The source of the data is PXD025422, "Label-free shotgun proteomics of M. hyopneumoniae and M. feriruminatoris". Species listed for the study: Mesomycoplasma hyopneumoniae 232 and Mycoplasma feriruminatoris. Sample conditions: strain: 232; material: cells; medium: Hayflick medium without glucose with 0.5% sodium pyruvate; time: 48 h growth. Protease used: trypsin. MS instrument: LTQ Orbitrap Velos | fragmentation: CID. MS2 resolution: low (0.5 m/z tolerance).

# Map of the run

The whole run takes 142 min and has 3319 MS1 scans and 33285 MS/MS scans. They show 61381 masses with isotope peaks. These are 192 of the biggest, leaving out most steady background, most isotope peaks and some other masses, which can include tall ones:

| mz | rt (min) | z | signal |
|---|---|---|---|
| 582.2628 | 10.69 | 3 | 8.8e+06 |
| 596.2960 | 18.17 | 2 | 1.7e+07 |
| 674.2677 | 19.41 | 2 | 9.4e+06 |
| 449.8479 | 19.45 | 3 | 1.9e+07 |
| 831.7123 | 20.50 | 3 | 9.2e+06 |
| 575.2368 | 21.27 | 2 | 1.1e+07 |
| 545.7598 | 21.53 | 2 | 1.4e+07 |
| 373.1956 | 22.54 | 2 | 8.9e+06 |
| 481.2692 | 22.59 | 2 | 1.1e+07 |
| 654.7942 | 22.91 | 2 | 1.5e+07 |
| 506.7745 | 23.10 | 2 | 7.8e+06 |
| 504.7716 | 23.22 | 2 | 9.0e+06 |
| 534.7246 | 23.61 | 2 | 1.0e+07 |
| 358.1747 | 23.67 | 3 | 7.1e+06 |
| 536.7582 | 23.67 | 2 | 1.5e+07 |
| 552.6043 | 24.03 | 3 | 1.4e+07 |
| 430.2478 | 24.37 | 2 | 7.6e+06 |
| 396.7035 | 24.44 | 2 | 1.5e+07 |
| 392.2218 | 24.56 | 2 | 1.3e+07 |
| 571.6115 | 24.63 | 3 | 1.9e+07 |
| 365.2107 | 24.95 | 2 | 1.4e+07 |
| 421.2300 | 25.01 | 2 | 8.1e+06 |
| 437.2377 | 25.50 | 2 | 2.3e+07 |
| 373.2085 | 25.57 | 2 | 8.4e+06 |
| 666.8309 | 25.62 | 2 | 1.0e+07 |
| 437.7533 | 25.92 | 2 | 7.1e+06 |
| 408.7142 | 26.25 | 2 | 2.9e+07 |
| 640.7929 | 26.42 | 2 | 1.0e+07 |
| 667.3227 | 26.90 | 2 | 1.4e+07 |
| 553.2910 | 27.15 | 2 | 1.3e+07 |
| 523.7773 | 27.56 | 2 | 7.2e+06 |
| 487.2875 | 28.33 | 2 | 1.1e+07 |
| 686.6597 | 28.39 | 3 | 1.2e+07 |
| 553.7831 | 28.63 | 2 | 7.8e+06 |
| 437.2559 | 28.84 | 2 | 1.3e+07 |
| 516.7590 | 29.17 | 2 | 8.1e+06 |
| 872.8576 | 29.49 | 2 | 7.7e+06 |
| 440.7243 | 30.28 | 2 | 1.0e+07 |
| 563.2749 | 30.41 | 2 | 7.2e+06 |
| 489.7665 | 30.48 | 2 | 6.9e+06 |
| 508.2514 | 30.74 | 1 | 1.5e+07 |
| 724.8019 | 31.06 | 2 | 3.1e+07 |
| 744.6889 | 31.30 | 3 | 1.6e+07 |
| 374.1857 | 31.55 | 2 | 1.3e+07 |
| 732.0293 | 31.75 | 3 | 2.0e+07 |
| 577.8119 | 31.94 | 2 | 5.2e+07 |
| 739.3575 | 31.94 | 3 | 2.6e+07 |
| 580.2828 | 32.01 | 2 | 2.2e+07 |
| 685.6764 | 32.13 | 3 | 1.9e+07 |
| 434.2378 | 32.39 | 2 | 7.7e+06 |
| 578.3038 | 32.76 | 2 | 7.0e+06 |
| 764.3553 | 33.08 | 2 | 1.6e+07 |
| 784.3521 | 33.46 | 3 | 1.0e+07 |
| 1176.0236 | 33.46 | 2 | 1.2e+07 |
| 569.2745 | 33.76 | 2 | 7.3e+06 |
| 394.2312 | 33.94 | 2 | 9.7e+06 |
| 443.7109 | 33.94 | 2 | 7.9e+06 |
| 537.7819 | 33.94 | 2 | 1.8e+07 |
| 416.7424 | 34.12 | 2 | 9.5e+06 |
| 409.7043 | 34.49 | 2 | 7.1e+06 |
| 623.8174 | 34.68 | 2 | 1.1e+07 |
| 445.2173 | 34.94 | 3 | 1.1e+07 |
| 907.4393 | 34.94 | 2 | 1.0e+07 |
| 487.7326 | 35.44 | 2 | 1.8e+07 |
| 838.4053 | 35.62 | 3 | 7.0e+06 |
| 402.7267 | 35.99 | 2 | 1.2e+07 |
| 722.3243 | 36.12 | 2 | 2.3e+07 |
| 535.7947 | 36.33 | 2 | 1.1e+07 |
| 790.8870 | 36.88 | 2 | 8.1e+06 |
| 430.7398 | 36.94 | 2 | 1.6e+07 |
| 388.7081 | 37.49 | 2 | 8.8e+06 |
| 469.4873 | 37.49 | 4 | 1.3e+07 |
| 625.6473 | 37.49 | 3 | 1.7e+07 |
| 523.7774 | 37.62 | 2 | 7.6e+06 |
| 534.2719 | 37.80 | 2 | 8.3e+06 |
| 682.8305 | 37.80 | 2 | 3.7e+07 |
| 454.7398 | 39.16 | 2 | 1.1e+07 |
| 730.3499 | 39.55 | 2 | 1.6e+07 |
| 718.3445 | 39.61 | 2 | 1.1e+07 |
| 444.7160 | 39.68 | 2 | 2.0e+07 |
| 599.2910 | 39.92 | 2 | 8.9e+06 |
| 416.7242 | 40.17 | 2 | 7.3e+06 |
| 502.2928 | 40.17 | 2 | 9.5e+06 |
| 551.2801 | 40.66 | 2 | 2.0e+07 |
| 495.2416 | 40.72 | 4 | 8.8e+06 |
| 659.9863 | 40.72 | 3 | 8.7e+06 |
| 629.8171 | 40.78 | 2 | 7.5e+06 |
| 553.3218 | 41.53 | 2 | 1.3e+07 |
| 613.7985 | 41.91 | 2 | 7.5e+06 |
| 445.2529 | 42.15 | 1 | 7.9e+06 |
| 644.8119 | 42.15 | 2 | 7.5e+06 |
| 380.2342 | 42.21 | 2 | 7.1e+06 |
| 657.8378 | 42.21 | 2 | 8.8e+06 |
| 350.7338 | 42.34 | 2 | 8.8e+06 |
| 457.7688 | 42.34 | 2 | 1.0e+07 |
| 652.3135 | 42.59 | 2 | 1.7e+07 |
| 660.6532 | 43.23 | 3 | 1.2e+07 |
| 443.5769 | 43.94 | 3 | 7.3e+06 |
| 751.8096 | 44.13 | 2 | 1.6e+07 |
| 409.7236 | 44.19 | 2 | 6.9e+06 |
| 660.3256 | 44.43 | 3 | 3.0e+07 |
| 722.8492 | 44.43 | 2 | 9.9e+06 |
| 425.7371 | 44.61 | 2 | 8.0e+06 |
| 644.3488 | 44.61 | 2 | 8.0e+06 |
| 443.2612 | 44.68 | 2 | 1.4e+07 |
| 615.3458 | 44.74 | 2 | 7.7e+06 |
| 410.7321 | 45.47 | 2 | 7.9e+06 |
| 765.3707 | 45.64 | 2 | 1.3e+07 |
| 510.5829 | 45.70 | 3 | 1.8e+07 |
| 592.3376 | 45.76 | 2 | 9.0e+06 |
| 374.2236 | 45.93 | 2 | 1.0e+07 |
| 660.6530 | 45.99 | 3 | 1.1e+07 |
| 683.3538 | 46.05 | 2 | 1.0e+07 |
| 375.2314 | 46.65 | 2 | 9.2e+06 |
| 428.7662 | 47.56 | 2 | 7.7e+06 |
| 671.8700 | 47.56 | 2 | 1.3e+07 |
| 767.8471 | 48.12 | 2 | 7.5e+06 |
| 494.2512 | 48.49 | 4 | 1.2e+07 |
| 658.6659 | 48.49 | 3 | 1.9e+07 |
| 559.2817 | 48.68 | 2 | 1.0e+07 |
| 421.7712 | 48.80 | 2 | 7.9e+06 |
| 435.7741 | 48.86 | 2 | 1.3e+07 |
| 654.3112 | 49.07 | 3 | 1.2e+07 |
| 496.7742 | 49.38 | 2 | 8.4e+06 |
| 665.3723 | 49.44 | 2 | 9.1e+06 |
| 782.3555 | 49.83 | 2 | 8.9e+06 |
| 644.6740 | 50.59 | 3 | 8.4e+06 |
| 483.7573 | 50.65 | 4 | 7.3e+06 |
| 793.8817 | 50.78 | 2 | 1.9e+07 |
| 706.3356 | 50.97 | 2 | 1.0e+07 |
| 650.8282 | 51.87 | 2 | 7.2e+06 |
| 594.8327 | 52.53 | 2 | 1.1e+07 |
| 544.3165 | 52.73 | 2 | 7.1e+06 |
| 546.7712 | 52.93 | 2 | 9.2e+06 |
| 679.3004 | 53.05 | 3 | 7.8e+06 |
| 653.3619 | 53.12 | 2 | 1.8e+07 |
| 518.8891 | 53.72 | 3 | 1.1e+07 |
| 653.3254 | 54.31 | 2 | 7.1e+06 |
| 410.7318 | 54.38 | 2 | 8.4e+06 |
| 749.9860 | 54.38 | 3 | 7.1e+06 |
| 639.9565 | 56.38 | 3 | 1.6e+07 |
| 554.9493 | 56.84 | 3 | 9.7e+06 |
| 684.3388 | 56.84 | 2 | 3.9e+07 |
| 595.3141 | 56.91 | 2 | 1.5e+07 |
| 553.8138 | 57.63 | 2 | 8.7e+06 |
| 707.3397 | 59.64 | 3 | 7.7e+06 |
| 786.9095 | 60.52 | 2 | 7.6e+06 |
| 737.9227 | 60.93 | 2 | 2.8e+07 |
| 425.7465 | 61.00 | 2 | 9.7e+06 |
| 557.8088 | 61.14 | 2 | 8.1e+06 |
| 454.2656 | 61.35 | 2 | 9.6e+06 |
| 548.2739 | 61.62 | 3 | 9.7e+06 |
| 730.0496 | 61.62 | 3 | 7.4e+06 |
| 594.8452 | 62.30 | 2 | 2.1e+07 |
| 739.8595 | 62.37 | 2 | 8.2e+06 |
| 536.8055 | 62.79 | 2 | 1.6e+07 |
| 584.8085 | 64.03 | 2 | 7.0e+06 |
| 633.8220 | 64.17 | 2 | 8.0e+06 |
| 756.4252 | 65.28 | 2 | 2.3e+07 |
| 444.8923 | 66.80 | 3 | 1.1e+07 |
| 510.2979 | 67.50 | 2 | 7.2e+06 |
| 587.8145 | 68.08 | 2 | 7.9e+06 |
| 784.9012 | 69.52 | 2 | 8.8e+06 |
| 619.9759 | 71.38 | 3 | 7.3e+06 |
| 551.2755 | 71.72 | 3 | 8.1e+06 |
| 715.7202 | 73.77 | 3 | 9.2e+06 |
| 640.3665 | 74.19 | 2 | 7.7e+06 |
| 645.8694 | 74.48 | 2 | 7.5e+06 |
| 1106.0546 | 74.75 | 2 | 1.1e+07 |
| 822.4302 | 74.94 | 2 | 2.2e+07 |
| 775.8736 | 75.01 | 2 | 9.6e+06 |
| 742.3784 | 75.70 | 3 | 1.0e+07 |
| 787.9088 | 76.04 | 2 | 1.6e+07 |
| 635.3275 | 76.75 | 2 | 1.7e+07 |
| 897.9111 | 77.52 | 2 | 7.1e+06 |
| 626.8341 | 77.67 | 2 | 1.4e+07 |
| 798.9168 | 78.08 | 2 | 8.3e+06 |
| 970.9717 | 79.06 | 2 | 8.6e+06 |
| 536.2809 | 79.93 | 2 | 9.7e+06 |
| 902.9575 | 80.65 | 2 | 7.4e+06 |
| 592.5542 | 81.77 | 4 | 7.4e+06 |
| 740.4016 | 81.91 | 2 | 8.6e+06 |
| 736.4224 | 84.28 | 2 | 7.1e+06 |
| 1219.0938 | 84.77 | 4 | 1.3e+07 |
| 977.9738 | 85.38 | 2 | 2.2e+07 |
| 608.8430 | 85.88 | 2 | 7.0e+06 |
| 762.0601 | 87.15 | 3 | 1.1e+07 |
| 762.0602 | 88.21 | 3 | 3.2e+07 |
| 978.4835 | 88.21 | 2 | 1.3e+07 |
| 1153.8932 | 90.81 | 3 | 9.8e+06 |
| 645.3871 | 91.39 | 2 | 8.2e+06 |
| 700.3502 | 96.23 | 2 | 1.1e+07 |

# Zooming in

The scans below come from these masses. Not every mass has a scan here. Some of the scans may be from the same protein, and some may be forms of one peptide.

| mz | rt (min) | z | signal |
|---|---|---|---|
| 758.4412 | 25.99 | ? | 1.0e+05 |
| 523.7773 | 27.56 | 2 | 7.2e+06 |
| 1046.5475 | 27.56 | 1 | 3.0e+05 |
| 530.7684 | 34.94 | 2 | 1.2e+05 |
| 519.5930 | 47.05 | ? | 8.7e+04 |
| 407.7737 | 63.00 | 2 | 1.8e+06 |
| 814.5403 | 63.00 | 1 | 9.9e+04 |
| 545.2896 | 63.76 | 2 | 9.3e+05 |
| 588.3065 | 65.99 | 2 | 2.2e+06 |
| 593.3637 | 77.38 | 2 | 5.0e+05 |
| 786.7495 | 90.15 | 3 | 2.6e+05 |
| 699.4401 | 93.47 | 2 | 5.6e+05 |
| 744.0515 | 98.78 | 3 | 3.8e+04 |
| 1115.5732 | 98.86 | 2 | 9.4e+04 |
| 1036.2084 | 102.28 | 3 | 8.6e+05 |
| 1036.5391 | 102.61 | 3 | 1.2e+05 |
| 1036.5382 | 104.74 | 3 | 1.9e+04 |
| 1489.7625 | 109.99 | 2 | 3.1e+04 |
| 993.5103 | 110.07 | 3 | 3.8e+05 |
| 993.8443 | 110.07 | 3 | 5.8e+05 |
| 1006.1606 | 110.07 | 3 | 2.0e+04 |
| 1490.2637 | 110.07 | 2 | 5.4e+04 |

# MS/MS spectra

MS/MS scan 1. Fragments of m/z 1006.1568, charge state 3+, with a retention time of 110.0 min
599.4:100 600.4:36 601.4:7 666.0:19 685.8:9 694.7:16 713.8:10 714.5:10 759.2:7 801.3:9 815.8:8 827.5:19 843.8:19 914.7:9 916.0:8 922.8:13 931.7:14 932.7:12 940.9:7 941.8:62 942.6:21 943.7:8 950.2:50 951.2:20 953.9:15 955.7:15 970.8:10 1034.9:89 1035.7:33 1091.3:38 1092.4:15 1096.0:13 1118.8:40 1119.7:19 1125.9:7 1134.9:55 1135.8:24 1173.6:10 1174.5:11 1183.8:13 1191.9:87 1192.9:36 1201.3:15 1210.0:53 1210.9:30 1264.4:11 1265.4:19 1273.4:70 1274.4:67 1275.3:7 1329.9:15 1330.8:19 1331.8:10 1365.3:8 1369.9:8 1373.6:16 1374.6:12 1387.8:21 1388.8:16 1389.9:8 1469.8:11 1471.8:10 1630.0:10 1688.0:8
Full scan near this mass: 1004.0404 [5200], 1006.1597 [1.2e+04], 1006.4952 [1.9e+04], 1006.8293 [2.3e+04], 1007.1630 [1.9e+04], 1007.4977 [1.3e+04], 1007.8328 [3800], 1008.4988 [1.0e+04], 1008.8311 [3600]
Fragment annotation: none
Ranked matches: no reliable match

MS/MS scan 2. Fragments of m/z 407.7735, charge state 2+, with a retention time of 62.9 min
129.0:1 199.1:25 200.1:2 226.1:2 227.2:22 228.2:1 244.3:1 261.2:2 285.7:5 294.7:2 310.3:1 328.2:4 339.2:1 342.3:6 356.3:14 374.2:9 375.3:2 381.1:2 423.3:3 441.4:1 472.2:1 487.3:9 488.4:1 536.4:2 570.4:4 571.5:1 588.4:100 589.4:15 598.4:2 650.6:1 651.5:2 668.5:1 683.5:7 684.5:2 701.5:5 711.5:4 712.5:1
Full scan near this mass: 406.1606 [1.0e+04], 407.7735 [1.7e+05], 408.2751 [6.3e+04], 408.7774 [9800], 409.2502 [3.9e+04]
Fragment annotation: y2 +NK = 261.2; y3 +L = 374.2; y4 +L = 487.3; y5 +T = 588.4; y5++ = 294.7; y6 +L = 701.5; b2 +LL = 227.2; b3 +T = 328.2; b4 +L = 441.4; y3-H2O = 356.3; y5-H2O = 570.4; y5-H2O++ = 285.7; y6-H2O = 683.5; y6-H2O++ = 342.3; b4-H2O = 423.3; a2 = 199.1; y3 isotope = 375.3; y4 isotope = 488.4; y5-H2O isotope = 571.5; y5 isotope = 589.4
Ranked matches:
1. LLTLLNK, 0.99
From: Protein p102 (P102, Q601M0, Mesomycoplasma hyopneumoniae)

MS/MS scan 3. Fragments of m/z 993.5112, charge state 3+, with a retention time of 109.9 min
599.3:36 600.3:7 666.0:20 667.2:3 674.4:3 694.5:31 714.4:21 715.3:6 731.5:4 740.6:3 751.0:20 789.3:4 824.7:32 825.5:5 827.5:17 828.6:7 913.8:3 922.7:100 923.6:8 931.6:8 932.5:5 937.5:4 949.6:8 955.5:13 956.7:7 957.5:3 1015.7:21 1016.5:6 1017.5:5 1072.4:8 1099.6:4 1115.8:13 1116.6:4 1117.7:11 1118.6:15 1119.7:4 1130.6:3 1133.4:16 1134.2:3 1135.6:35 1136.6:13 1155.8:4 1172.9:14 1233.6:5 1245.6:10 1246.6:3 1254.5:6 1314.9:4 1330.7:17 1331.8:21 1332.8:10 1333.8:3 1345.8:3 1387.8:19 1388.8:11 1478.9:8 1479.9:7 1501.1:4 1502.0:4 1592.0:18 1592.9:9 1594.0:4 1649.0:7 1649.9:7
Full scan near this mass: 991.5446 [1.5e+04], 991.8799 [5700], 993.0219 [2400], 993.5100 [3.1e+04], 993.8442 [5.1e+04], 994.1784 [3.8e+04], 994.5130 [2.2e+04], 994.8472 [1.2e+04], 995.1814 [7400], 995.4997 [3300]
Fragment annotation: y5 = 599.3; y6 +D = 714.4; y7 +L = 827.5; y8 +Q = 955.5; y9 +Y = 1118.6; y10 +D = 1233.6; y11 +P = 1330.7; y11++ = 666.0; y12 +G = 1387.8; y12++ = 694.5; y13++ +L = 751.0; y14++ +F = 824.7; y16++ +PV = 922.7; y18++ +GE = 1015.7; y19++ +L = 1072.4; y20++ +S = 1115.8; y21++ +N = 1172.9; b9 = 949.6; b11 +GE = 1135.6; b13 +PV = 1331.8; b14 +F = 1478.9; b15 +L = 1592.0; b16 +G = 1649.0; b21++ = 1133.4; y8-H2O = 937.5; b9-H2O = 931.6; b11-H2O = 1117.7; y5 isotope = 600.3; y6 isotope = 715.3; y7 isotope = 828.6; y8 isotope = 956.7; y9 isotope = 1119.7; b11 isotope = 1136.6; b13 isotope = 1332.8; y12 isotope = 1388.8; b14 isotope = 1479.9; b15 isotope = 1592.9; b16 isotope = 1649.9
Ranked matches:
1. ASLSLYNSLGEPVFLGPDYQLDPVLDR, 0.99
From: Protein p102 (P102, Q601M0, Mesomycoplasma hyopneumoniae)

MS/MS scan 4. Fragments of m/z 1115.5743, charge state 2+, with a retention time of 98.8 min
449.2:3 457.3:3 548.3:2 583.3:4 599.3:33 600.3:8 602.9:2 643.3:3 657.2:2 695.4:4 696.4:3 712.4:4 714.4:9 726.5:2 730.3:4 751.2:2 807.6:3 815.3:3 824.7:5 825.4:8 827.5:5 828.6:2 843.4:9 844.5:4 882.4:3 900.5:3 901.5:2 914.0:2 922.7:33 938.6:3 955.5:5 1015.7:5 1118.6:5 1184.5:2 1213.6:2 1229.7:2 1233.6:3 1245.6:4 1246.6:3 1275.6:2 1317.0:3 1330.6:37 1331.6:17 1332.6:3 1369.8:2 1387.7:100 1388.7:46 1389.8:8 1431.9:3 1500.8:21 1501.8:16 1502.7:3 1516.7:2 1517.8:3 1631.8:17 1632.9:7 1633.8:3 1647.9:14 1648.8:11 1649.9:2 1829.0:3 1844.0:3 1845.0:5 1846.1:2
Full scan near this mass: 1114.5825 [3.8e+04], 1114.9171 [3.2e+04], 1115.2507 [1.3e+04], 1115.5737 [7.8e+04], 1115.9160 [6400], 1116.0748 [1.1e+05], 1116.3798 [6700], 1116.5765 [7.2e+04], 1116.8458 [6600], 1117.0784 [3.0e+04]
Relative to scan 3, the neutral mass is about 748.38 Da lighter. Recurring here: that scan's y8, y9, y10, y11, y12, y14++, y16++ and y18++. Moved by the same mass: that scan's b13 to 583.3 (b6 here), b14 to 730.3 (b7 here), b15 to 843.4 (b8 here), b16 to 900.5 (b9 here).
Fragment annotation: y5 = 599.3; y6 +D = 714.4; y7 +L = 827.5; y8 +Q = 955.5; y9 +Y = 1118.6; y10 +D = 1233.6; y11 +P = 1330.6; y12 +G = 1387.7; y13 +L = 1500.8; y14 +F = 1647.9; y14++ = 824.7; y16 +PV = 1844.0; y16++ = 922.7; y18++ +GE = 1015.7; b6 = 583.3; b7 +F = 730.3; b8 +L = 843.4; b9 +G = 900.5; b12 +PDY = 1275.6; b14 +QL = 1516.7; b15 +D = 1631.8; y8-NH3 = 938.6; y12-H2O = 1369.8; b7-H2O = 712.4; b8-H2O = 825.4; b9-H2O = 882.4; y5 isotope = 600.3; y7 isotope = 828.6; b8 isotope = 844.5; b9 isotope = 901.5; y11 isotope = 1331.6; y12 isotope = 1388.7; y13 isotope = 1501.8; b14 isotope = 1517.8; b15 isotope = 1632.9; y14 isotope = 1648.8
Ranked matches:
1. SLGEPVFLGPDYQLDPVLDR, 0.99
From: Protein p102 (P102, Q601M0, Mesomycoplasma hyopneumoniae)

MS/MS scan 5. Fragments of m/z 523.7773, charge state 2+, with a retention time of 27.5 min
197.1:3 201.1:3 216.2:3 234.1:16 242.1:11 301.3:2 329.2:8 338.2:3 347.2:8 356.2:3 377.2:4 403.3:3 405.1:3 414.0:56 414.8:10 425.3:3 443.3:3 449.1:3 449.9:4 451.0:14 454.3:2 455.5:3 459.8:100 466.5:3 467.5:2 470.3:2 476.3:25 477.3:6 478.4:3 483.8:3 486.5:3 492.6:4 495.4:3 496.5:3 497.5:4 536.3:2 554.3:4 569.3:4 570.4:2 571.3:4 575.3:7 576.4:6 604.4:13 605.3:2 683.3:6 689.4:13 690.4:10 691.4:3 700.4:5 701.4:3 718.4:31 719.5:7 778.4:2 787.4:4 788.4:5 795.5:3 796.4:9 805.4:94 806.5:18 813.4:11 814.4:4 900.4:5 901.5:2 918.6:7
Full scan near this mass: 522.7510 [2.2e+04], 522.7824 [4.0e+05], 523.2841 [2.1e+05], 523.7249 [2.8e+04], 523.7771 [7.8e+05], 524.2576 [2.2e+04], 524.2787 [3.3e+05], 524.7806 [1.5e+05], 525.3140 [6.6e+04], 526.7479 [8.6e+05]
Fragment annotation: y2 +SK = 234.1; y3 +I = 347.2; y4 +E = 476.3; y5 +Q = 604.4; y6 +N = 718.4; y7 +S = 805.4; y8 +I = 918.6; y8++ = 459.8; b3 +GAI = 242.1; b4 +S = 329.2; b5 +N = 443.3; b6 +Q = 571.3; b8 +EI = 813.4; b9 +S = 900.4; y2-H2O = 216.2; y7-H2O = 787.4; y7-NH3 = 788.4; y8-H2O++ = 451.0; b5-H2O = 425.3; b6-NH3 = 554.3; b7-NH3 = 683.3; b8-H2O = 795.5; b8-NH3 = 796.4; y4 isotope = 477.3; y5 isotope = 605.3; y6 isotope = 719.5; y7 isotope = 806.5; b8 isotope = 814.4
Ranked matches:
1. GAISNQEISK, 0.99
From: Protein p102 (P102, Q601M0, Mesomycoplasma hyopneumoniae)

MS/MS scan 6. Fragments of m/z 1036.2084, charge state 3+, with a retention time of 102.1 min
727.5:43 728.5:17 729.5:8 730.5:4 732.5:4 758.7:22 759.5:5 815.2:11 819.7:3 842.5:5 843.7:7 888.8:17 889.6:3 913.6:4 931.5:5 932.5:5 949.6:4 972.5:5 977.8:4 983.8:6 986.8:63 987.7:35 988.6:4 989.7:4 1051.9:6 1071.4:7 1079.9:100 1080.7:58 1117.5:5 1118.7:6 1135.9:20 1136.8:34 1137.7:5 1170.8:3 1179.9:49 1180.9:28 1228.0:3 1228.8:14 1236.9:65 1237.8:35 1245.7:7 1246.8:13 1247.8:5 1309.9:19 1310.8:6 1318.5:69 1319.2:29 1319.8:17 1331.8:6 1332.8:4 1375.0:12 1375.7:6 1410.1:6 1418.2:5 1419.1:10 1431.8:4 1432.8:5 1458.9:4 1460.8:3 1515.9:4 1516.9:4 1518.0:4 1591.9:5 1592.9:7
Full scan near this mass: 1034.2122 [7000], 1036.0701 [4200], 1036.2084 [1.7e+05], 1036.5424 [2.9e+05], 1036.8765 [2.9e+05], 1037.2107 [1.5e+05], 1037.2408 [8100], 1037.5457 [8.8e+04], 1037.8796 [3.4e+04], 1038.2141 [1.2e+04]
Relative to scan 3, this peptide measures about 128.09 Da heavier. The peaks in common include that scan's b9, b13 and b15. Shifted by that mass: scan 3's y5 to 727.5 (y6 here), y6 to 842.5 (y7 here), y9 to 1246.8 (y10 here), y11 to 1458.9 (y12 here), y12 to 1515.9 (y13 here).
Fragment annotation: y6 = 727.5; y7 +D = 842.5; y10 +YQL = 1246.8; y12 +PD = 1458.9; y13 +G = 1515.9; y13++ = 758.7; y14++ +L = 815.2; y15++ +F = 888.8; y17++ +PV = 986.8; y19++ +GE = 1079.9; y21++ +SL = 1179.9; y22++ +N = 1236.9; y23++ +Y = 1318.5; y24++ +L = 1375.0; y25++ +S = 1418.2; b9 = 949.6; b13 = 1331.8; b15 +FL = 1591.9; y10-H2O = 1228.8; b7-NH3 = 732.5; b14-H2O = 1460.8; y20++ or b11 = 1135.9; y6 isotope = 728.5; y10 isotope = 1247.8; b13 isotope = 1332.8; y13 isotope = 1516.9
Ranked matches:
1. ASLSLYNSLGEPVFLGPDYQLDPVLDRK, 0.99
From: Protein p102 (P102, Q601M0, Mesomycoplasma hyopneumoniae)

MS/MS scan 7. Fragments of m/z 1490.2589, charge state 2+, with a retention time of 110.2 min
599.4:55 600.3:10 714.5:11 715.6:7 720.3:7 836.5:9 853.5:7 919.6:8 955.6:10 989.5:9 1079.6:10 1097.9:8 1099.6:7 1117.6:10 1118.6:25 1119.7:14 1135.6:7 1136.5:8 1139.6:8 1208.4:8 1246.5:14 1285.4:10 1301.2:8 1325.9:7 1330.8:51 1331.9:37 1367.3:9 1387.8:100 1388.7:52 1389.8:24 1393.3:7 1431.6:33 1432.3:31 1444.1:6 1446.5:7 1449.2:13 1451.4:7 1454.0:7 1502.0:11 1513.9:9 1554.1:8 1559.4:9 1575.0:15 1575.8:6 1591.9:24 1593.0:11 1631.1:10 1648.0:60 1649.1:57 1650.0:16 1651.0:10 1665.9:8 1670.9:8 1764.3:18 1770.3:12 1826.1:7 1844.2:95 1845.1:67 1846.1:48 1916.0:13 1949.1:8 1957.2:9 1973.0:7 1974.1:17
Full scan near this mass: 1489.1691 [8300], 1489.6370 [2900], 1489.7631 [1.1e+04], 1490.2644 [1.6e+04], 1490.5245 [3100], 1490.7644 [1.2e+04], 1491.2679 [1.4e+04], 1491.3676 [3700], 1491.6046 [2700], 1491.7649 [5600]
Fragment annotation: y5 = 599.4; y6 +D = 714.5; y8 +QL = 955.6; y11 +PDY = 1330.8; y12 +G = 1387.8; y14 +FL = 1648.0; y16 +PV = 1844.2; y17 +E = 1973.0; b8 = 836.5; b11 +LGE = 1135.6; b15 = 1591.9; y16-H2O = 1826.1; b10-NH3 = 989.5; b11-H2O = 1117.6; b15-NH3 = 1575.0; b11-NH3 or y9 = 1118.6; y5 isotope = 600.3; y6 isotope = 715.6; y12 isotope = 1388.7; b15-NH3 isotope = 1575.8; b15 isotope = 1593.0; y14 isotope = 1649.1; y16 isotope = 1845.1
Ranked matches:
1. ASLSLYNSLGEPVFLGPDYQLDPVLDR as its M+1 isotope, 0.85
From: Protein p102 (P102, Q601M0, Mesomycoplasma hyopneumoniae)

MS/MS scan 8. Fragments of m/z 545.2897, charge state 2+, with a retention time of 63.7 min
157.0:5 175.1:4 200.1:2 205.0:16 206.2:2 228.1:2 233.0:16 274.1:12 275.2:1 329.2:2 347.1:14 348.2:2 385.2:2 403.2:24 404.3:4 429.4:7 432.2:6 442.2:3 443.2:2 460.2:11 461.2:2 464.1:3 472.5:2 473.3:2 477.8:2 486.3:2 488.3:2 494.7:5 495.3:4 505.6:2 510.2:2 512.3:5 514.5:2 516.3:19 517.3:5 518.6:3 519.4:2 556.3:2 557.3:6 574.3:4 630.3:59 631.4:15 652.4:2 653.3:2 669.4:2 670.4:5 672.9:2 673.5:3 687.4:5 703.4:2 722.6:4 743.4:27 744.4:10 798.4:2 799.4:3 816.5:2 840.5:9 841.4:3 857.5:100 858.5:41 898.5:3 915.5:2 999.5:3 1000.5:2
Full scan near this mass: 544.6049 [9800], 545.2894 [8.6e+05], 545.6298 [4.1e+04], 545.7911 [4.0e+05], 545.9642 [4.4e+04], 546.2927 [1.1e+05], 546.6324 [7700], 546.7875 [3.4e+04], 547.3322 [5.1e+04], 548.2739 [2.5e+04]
Fragment annotation: y1 +R = 175.1; y2 +V = 274.1; y3 +E = 403.2; y4 +L = 516.3; y5 +N = 630.3; y6 +L = 743.4; y7 +N = 857.5; y7++ = 429.4; b2 +TM = 233.0; b3 +N = 347.1; b4 +L = 460.2; b5 +N = 574.3; b6 +L = 687.4; b7 +E = 816.5; b8 +V = 915.5; y1-H2O = 157.0; y7-NH3 = 840.5; b4-H2O = 442.2; b5-NH3 = 557.3; b6-H2O = 669.4; b6-NH3 = 670.4; b7-H2O = 798.4; b7-NH3 = 799.4; b8-NH3 = 898.5; a2 = 205.0; a4 = 432.2; y3 isotope = 404.3; b4 isotope = 461.2; y4 isotope = 517.3; y5 isotope = 631.4; y6 isotope = 744.4; y7-NH3 isotope = 841.4; y7 isotope = 858.5
Ranked matches:
1. TMNLNLEVR, 0.99
From: Protein p102 (P102, Q601M0, Mesomycoplasma hyopneumoniae)

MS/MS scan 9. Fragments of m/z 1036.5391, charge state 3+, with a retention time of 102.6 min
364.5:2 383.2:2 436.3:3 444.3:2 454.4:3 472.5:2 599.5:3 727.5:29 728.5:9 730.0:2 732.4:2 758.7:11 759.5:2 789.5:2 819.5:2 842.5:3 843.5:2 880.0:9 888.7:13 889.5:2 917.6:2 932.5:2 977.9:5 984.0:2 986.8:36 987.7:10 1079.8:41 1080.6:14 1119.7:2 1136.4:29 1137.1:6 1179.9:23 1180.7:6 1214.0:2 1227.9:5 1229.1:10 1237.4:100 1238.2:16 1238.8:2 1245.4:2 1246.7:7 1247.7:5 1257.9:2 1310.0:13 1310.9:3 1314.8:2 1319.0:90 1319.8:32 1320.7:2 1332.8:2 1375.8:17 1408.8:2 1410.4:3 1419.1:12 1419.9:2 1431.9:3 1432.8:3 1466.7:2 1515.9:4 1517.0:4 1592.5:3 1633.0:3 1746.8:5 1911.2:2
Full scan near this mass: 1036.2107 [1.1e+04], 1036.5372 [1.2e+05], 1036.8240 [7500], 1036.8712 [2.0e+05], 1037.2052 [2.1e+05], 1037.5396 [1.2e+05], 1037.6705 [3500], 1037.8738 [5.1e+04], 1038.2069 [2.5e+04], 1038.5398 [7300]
Against scan 6, the neutral mass is about 0.99 Da heavier. The peaks in common include scan 6's y13, y13++, y15++, y17++, y19++, y21++, y22++ and y23++.
Fragment annotation: y6 = 727.5; y7 +D = 842.5; y10 +YQL = 1246.7; y12++ +PD = 730.0; y13 +G = 1515.9; y13++ = 758.7; y15++ +FL = 888.7; y17++ +PV = 986.8; y19++ +GE = 1079.8; y21++ +SL = 1179.9; y22++ +N[+0.9840] = 1237.4; y23++ +Y = 1319.0; y25++ +SL = 1419.1; y26+++ +L = 984.0; b13 = 1332.8; b17 = 1746.8; b5-H2O = 454.4; b9-H2O = 932.5; b13-H2O = 1314.8; a5 = 444.3; b11 or y20++ = 1136.4; y23-H2O++ or y23-NH3++ = 1310.0; y6 isotope = 728.5; y7 isotope = 843.5; y10 isotope = 1247.7; y13 isotope = 1517.0
Ranked matches:
1. ASLSLYN[+0.9840]SLGEPVFLGPDYQLDPVLDRK, 0.80
From: Protein p102 (P102, Q601M0, Mesomycoplasma hyopneumoniae), if the peptide is right

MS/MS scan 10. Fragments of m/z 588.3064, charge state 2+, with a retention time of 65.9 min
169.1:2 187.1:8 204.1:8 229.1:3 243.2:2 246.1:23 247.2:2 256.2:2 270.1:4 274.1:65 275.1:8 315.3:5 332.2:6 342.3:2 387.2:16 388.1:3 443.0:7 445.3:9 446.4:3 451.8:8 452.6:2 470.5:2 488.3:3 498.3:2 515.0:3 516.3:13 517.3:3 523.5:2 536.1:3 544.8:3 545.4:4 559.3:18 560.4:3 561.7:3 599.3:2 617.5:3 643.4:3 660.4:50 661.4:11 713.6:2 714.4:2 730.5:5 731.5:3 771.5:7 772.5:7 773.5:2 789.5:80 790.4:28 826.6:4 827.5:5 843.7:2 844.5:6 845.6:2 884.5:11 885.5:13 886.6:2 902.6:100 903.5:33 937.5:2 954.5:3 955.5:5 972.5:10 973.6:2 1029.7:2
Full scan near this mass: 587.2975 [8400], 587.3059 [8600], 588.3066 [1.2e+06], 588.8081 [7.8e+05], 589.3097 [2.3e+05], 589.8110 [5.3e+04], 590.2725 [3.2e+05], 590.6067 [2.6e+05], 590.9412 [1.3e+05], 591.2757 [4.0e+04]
Fragment annotation: y2 +GK = 204.1; y3 +Q = 332.2; y4 +L = 445.3; y5 +N = 559.3; y6 +T = 660.4; y7 +E = 789.5; y8 +L = 902.6; y8++ = 451.8; y9++ +W = 544.8; b2 +SW = 274.1; b3 +L = 387.2; b4 +E = 516.3; b7 +TNL = 844.5; b8 +Q = 972.5; y2-NH3 = 187.1; y3-NH3 = 315.3; y6-NH3 = 643.4; y7-H2O = 771.5; y8-H2O = 884.5; y8-NH3 = 885.5; b4-H2O = 498.3; b5-H2O = 599.3; b8-H2O = 954.5; b8-NH3 = 955.5; a2 = 246.1; a4 = 488.3; b3 isotope = 388.1; y4 isotope = 446.4; b4 isotope = 517.3; y5 isotope = 560.4; y6 isotope = 661.4; y7 isotope = 790.4; b7 isotope = 845.6; y8-NH3 isotope = 886.6; y8 isotope = 903.5; b8 isotope = 973.6
Ranked matches:
1. SWLETNLQGK, 0.99
From: Protein p102 (P102, Q601M0, Mesomycoplasma hyopneumoniae)

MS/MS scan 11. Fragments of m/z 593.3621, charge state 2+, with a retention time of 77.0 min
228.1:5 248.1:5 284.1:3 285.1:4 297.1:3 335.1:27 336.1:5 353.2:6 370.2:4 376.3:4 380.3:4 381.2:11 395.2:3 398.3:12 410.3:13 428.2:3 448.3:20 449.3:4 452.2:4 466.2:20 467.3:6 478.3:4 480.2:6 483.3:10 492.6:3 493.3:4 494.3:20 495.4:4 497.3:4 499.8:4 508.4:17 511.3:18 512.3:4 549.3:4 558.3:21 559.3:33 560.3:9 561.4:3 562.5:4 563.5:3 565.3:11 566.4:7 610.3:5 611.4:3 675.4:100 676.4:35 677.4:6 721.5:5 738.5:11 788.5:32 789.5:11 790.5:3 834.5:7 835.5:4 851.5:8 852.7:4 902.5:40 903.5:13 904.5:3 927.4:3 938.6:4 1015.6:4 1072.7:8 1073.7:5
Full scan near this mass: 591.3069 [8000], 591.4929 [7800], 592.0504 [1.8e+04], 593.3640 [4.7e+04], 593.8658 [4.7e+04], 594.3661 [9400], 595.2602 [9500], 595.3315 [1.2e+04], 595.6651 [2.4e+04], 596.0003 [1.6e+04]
Fragment annotation: y2 +TK = 248.1; y3 +S = 335.1; y4 +I = 448.3; y6 +VQ = 675.4; y7 +L = 788.5; y8 +N = 902.5; y9 +L = 1015.6; y9++ = 508.4; y10 +G = 1072.7; b3 +LGL = 284.1; b4 +N = 398.3; b5 +L = 511.3; b6 +V = 610.3; b7 +Q = 738.5; b8 +I = 851.5; b9 +S = 938.6; y5-H2O = 558.3; y5-NH3 = 559.3; b4-H2O = 380.3; b4-NH3 = 381.2; b5-H2O = 493.3; b5-NH3 = 494.3; b8-NH3 = 834.5; a4 = 370.2; a5 = 483.3; y4 isotope = 449.3; b5-NH3 isotope = 495.4; b5 isotope = 512.3; y5-NH3 isotope = 560.3; y6 isotope = 676.4; y7 isotope = 789.5; b8-NH3 isotope = 835.5; b8 isotope = 852.7; y8 isotope = 903.5; y10 isotope = 1073.7
Ranked matches:
1. LGLNLVQISTK, 0.99
From: Protein p102 (P102, Q601M0, Mesomycoplasma hyopneumoniae)

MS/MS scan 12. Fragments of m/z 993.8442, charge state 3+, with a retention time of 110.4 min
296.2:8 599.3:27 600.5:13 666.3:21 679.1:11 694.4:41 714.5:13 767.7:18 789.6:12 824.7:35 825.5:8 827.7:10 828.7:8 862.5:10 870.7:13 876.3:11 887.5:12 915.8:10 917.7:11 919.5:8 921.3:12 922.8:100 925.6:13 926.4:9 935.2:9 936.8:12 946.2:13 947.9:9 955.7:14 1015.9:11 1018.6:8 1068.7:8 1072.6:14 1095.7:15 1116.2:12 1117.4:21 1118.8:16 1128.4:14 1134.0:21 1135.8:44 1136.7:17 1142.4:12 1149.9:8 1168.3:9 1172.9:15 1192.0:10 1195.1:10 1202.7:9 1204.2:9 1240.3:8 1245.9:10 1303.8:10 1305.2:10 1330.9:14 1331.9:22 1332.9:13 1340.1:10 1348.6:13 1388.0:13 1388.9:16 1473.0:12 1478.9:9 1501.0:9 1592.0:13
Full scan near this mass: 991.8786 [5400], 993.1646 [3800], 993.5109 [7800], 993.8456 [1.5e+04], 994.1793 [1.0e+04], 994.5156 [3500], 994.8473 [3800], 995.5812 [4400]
Fragment annotation: y6 = 714.5; y7 +L = 827.7; y8 +Q = 955.7; y9 +Y = 1118.8; y11 +PD = 1330.9; y12 +G = 1388.0; y12++ = 694.4; y13 +L = 1501.0; y14++ +F = 824.7; y16++ +PV = 922.8; y18++ +GE = 1015.9; y21++ +NSL = 1172.9; b11 = 1135.8; b13 +PV = 1331.9; b14 +F = 1478.9; b15 +L = 1592.0; b11 isotope = 1136.7; b13 isotope = 1332.9
Ranked matches:
1. ASLSLYNSLGEPVFLGPDYQLDPVLDR as its M+1 isotope, 0.80
From: Protein p102 (P102, Q601M0, Mesomycoplasma hyopneumoniae), if the peptide is right

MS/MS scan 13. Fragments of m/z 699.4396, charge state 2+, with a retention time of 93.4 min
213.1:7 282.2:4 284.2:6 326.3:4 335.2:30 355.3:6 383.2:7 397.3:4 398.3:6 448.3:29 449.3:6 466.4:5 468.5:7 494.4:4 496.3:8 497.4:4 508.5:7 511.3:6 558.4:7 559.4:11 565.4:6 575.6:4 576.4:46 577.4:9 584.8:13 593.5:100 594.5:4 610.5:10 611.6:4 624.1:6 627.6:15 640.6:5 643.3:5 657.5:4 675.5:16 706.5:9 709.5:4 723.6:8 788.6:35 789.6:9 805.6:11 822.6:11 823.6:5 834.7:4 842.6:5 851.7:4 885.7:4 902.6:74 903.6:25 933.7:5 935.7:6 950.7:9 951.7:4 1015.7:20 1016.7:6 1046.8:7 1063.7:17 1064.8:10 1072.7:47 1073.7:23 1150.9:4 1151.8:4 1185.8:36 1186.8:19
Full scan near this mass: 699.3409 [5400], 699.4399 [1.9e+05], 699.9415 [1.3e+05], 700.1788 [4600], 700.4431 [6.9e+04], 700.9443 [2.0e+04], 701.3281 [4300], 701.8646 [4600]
Relative to scan 11, the neutral mass is about 212.15 Da heavier. Recurring here: scan 11's y3, y4, y6, y7, y8, y9, y9++ and y10. Shifted by that mass: that scan's b3 to 496.3 (b5 here), b4 to 610.5 (b6 here), b5 to 723.6 (b7 here), b6 to 822.6 (b8 here), b7 to 950.7 (b9 here).
Fragment annotation: y3 +STK = 335.2; y4 +I = 448.3; y5 +Q = 576.4; y6 +V = 675.5; y7 +L = 788.6; y8 +N = 902.6; y9 +L = 1015.7; y9++ = 508.5; y10 +G = 1072.7; y11 +L = 1185.8; y11++ = 593.5; b2 +LV = 213.1; b3 +L = 326.3; b4 +G = 383.2; b5 +L = 496.3; b6 +N = 610.5; b7 +L = 723.6; b8 +V = 822.6; b9 +Q = 950.7; b10 +I = 1063.7; b11 +S = 1150.9; y5-H2O = 558.4; y5-NH3 = 559.4; y6-H2O = 657.5; b7-NH3 = 706.5; b8-NH3 = 805.6; b9-NH3 = 933.7; b10-NH3 = 1046.8; a4 = 355.3; a5 = 468.5; y4 isotope = 449.3; y5 isotope = 577.4; b6 isotope = 611.6; y7 isotope = 789.6; b8 isotope = 823.6; y8 isotope = 903.6; b9 isotope = 951.7; y9 isotope = 1016.7; b10 isotope = 1064.8; y10 isotope = 1073.7; y11 isotope = 1186.8
Ranked matches:
1. LVLGLNLVQISTK, 0.99
From: Protein p102 (P102, Q601M0, Mesomycoplasma hyopneumoniae)

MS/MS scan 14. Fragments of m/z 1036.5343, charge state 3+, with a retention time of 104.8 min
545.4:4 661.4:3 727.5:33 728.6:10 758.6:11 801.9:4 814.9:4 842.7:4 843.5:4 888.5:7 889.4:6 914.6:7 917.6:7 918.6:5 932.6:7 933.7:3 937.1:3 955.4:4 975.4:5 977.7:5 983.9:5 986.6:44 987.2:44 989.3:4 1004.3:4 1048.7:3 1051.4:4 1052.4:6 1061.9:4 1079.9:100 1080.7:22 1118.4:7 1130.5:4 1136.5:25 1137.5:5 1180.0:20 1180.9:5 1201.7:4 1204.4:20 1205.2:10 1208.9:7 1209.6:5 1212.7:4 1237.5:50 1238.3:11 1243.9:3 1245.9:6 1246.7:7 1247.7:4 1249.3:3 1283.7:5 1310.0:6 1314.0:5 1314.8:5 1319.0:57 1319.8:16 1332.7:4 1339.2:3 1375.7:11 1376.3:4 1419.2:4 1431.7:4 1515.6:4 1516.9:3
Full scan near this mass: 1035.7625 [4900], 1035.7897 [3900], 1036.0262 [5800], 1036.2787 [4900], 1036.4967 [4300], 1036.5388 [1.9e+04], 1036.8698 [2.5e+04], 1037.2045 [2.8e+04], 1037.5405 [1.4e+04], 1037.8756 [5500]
Compared with scan 6, the neutral mass is about 0.98 Da heavier. Recurring here: that scan's y7, y10, y13++, y14++, y15++, y17++, y19++ and y21++.
Fragment annotation: y6 = 727.5; y7 +D = 842.7; y10 +YQL = 1246.7; y13++ +GPD = 758.6; y14++ +L = 814.9; y15++ +F = 888.5; y17++ +PV = 986.6; y19++ +GE = 1079.9; y21++ +SL = 1180.0; y22++ +N[+0.9840] = 1237.5; y23++ +Y = 1319.0; y24++ +L = 1375.7; b11 = 1136.5; b13 +PV = 1332.7; b9-H2O = 932.6; y6 isotope = 728.6; b9-H2O isotope = 933.7; b11 isotope = 1137.5; y10 isotope = 1247.7
Ranked matches:
1. ASLSLYN[+0.9840]SLGEPVFLGPDYQLDPVLDRK, 0.80
From: Protein p102 (P102, Q601M0, Mesomycoplasma hyopneumoniae), if the peptide is right

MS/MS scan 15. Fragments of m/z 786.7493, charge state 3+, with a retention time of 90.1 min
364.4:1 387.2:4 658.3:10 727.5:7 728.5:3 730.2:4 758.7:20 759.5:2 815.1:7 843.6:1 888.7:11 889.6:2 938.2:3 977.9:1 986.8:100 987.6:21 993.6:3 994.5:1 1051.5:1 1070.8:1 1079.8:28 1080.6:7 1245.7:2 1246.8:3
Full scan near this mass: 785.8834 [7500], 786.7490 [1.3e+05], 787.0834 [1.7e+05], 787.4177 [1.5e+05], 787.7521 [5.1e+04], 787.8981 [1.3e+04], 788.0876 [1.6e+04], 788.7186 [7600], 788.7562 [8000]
Relative to scan 4, this peptide measures about 128.09 Da heavier. Moved by the same mass, divided by the ion's charge: scan 4's y5 to 727.5 (y6 here), y9 to 1246.8 (y10 here), y14++ to 888.7 (y15++ here), y16++ to 986.8 (y17++ here), y18++ to 1079.8 (y19++ here).
Fragment annotation: y6 = 727.5; y10 = 1246.8; y12++ +PD = 730.2; y13++ +G = 758.7; y14++ +L = 815.1; y15++ +F = 888.7; y16++ +V = 938.2; y17++ +P = 986.8; y17+++ = 658.3; y19++ +GE = 1079.8; b4 = 387.2; y6 isotope = 728.5
Ranked matches:
1. SLGEPVFLGPDYQLDPVLDRK, 0.90
From: Protein p102 (P102, Q601M0, Mesomycoplasma hyopneumoniae)

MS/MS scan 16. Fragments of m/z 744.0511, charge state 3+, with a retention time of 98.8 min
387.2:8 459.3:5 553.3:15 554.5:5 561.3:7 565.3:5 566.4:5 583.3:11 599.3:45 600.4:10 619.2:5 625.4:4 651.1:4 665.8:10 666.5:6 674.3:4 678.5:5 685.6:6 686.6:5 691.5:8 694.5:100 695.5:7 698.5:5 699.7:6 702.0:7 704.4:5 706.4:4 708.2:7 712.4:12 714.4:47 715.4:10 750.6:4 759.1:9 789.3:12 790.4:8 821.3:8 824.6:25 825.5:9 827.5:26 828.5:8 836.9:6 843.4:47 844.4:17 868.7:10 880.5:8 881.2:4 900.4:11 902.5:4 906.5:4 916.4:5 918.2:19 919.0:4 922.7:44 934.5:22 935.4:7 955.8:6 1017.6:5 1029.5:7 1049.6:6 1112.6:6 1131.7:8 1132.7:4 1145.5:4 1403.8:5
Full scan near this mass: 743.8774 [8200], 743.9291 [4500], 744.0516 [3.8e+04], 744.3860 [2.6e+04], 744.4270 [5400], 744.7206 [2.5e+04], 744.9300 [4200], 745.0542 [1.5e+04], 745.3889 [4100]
The same neutral mass as scan 4, in a different charge state and at about the same time. Recurring here: that scan's b6, b8, b9, y5, y6, y7, y14++ and y16++.
Fragment annotation: y5 = 599.3; y6 +D = 714.4; y7 +L = 827.5; y11++ = 665.8; y12++ +G = 694.5; y14++ +FL = 824.6; y16++ +PV = 922.7; b4 = 387.2; b6 +PV = 583.3; b8 +FL = 843.4; b9 +G = 900.4; b11 +PD = 1112.6; b13 +YQ = 1403.8; b14++ +L = 759.1; b6-H2O = 565.3; b7-H2O = 712.4; y5 isotope = 600.4; y6 isotope = 715.4; y7 isotope = 828.5; b8 isotope = 844.4
Ranked matches:
1. SLGEPVFLGPDYQLDPVLDR, 0.99
From: Protein p102 (P102, Q601M0, Mesomycoplasma hyopneumoniae)

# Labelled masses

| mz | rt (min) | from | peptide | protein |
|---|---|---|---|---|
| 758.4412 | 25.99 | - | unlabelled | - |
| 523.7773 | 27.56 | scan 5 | GAISNQEISK | P102 |
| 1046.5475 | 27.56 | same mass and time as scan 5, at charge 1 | GAISNQEISK | P102 |
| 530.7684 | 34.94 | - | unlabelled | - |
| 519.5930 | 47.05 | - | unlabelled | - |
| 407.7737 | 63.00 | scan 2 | LLTLLNK | P102 |
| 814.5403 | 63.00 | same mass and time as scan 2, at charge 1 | LLTLLNK | P102 |
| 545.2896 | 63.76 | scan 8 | TMNLNLEVR | P102 |
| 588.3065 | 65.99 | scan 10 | SWLETNLQGK | P102 |
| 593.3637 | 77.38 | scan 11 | LGLNLVQISTK | P102 |
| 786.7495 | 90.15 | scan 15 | SLGEPVFLGPDYQLDPVLDRK | P102 |
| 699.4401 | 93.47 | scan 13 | LVLGLNLVQISTK | P102 |
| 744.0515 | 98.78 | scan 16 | SLGEPVFLGPDYQLDPVLDR | P102 |
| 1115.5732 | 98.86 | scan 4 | SLGEPVFLGPDYQLDPVLDR | P102 |
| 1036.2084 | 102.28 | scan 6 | ASLSLYNSLGEPVFLGPDYQLDPVLDRK | P102 |
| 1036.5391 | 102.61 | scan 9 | ASLSLYN[+0.9840]SLGEPVFLGPDYQLDPVLDRK (uncertain) | P102, if the peptide is right |
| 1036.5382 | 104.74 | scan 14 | ASLSLYN[+0.9840]SLGEPVFLGPDYQLDPVLDRK (uncertain) | P102, if the peptide is right |
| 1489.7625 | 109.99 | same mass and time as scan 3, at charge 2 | ASLSLYNSLGEPVFLGPDYQLDPVLDR | P102 |
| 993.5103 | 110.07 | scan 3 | ASLSLYNSLGEPVFLGPDYQLDPVLDR | P102 |
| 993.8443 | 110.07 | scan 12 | ASLSLYNSLGEPVFLGPDYQLDPVLDR as its M+1 isotope (uncertain) | P102, if the peptide is right |
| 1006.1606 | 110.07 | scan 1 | unlabelled | - |
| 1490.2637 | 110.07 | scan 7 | ASLSLYNSLGEPVFLGPDYQLDPVLDR as its M+1 isotope | P102 |

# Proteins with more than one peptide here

- Scans 2, 3, 4, 5, 6, 7, 8, 10, 11, 13, 15 and 16: 10 peptides of Protein p102 (P102, Q601M0, Mesomycoplasma hyopneumoniae). These scans cover residues 217-244, 246-252, 256-268, 270-288 and 292-301 of its 904 residues. Scans 9, 12 and 14 may belong here too.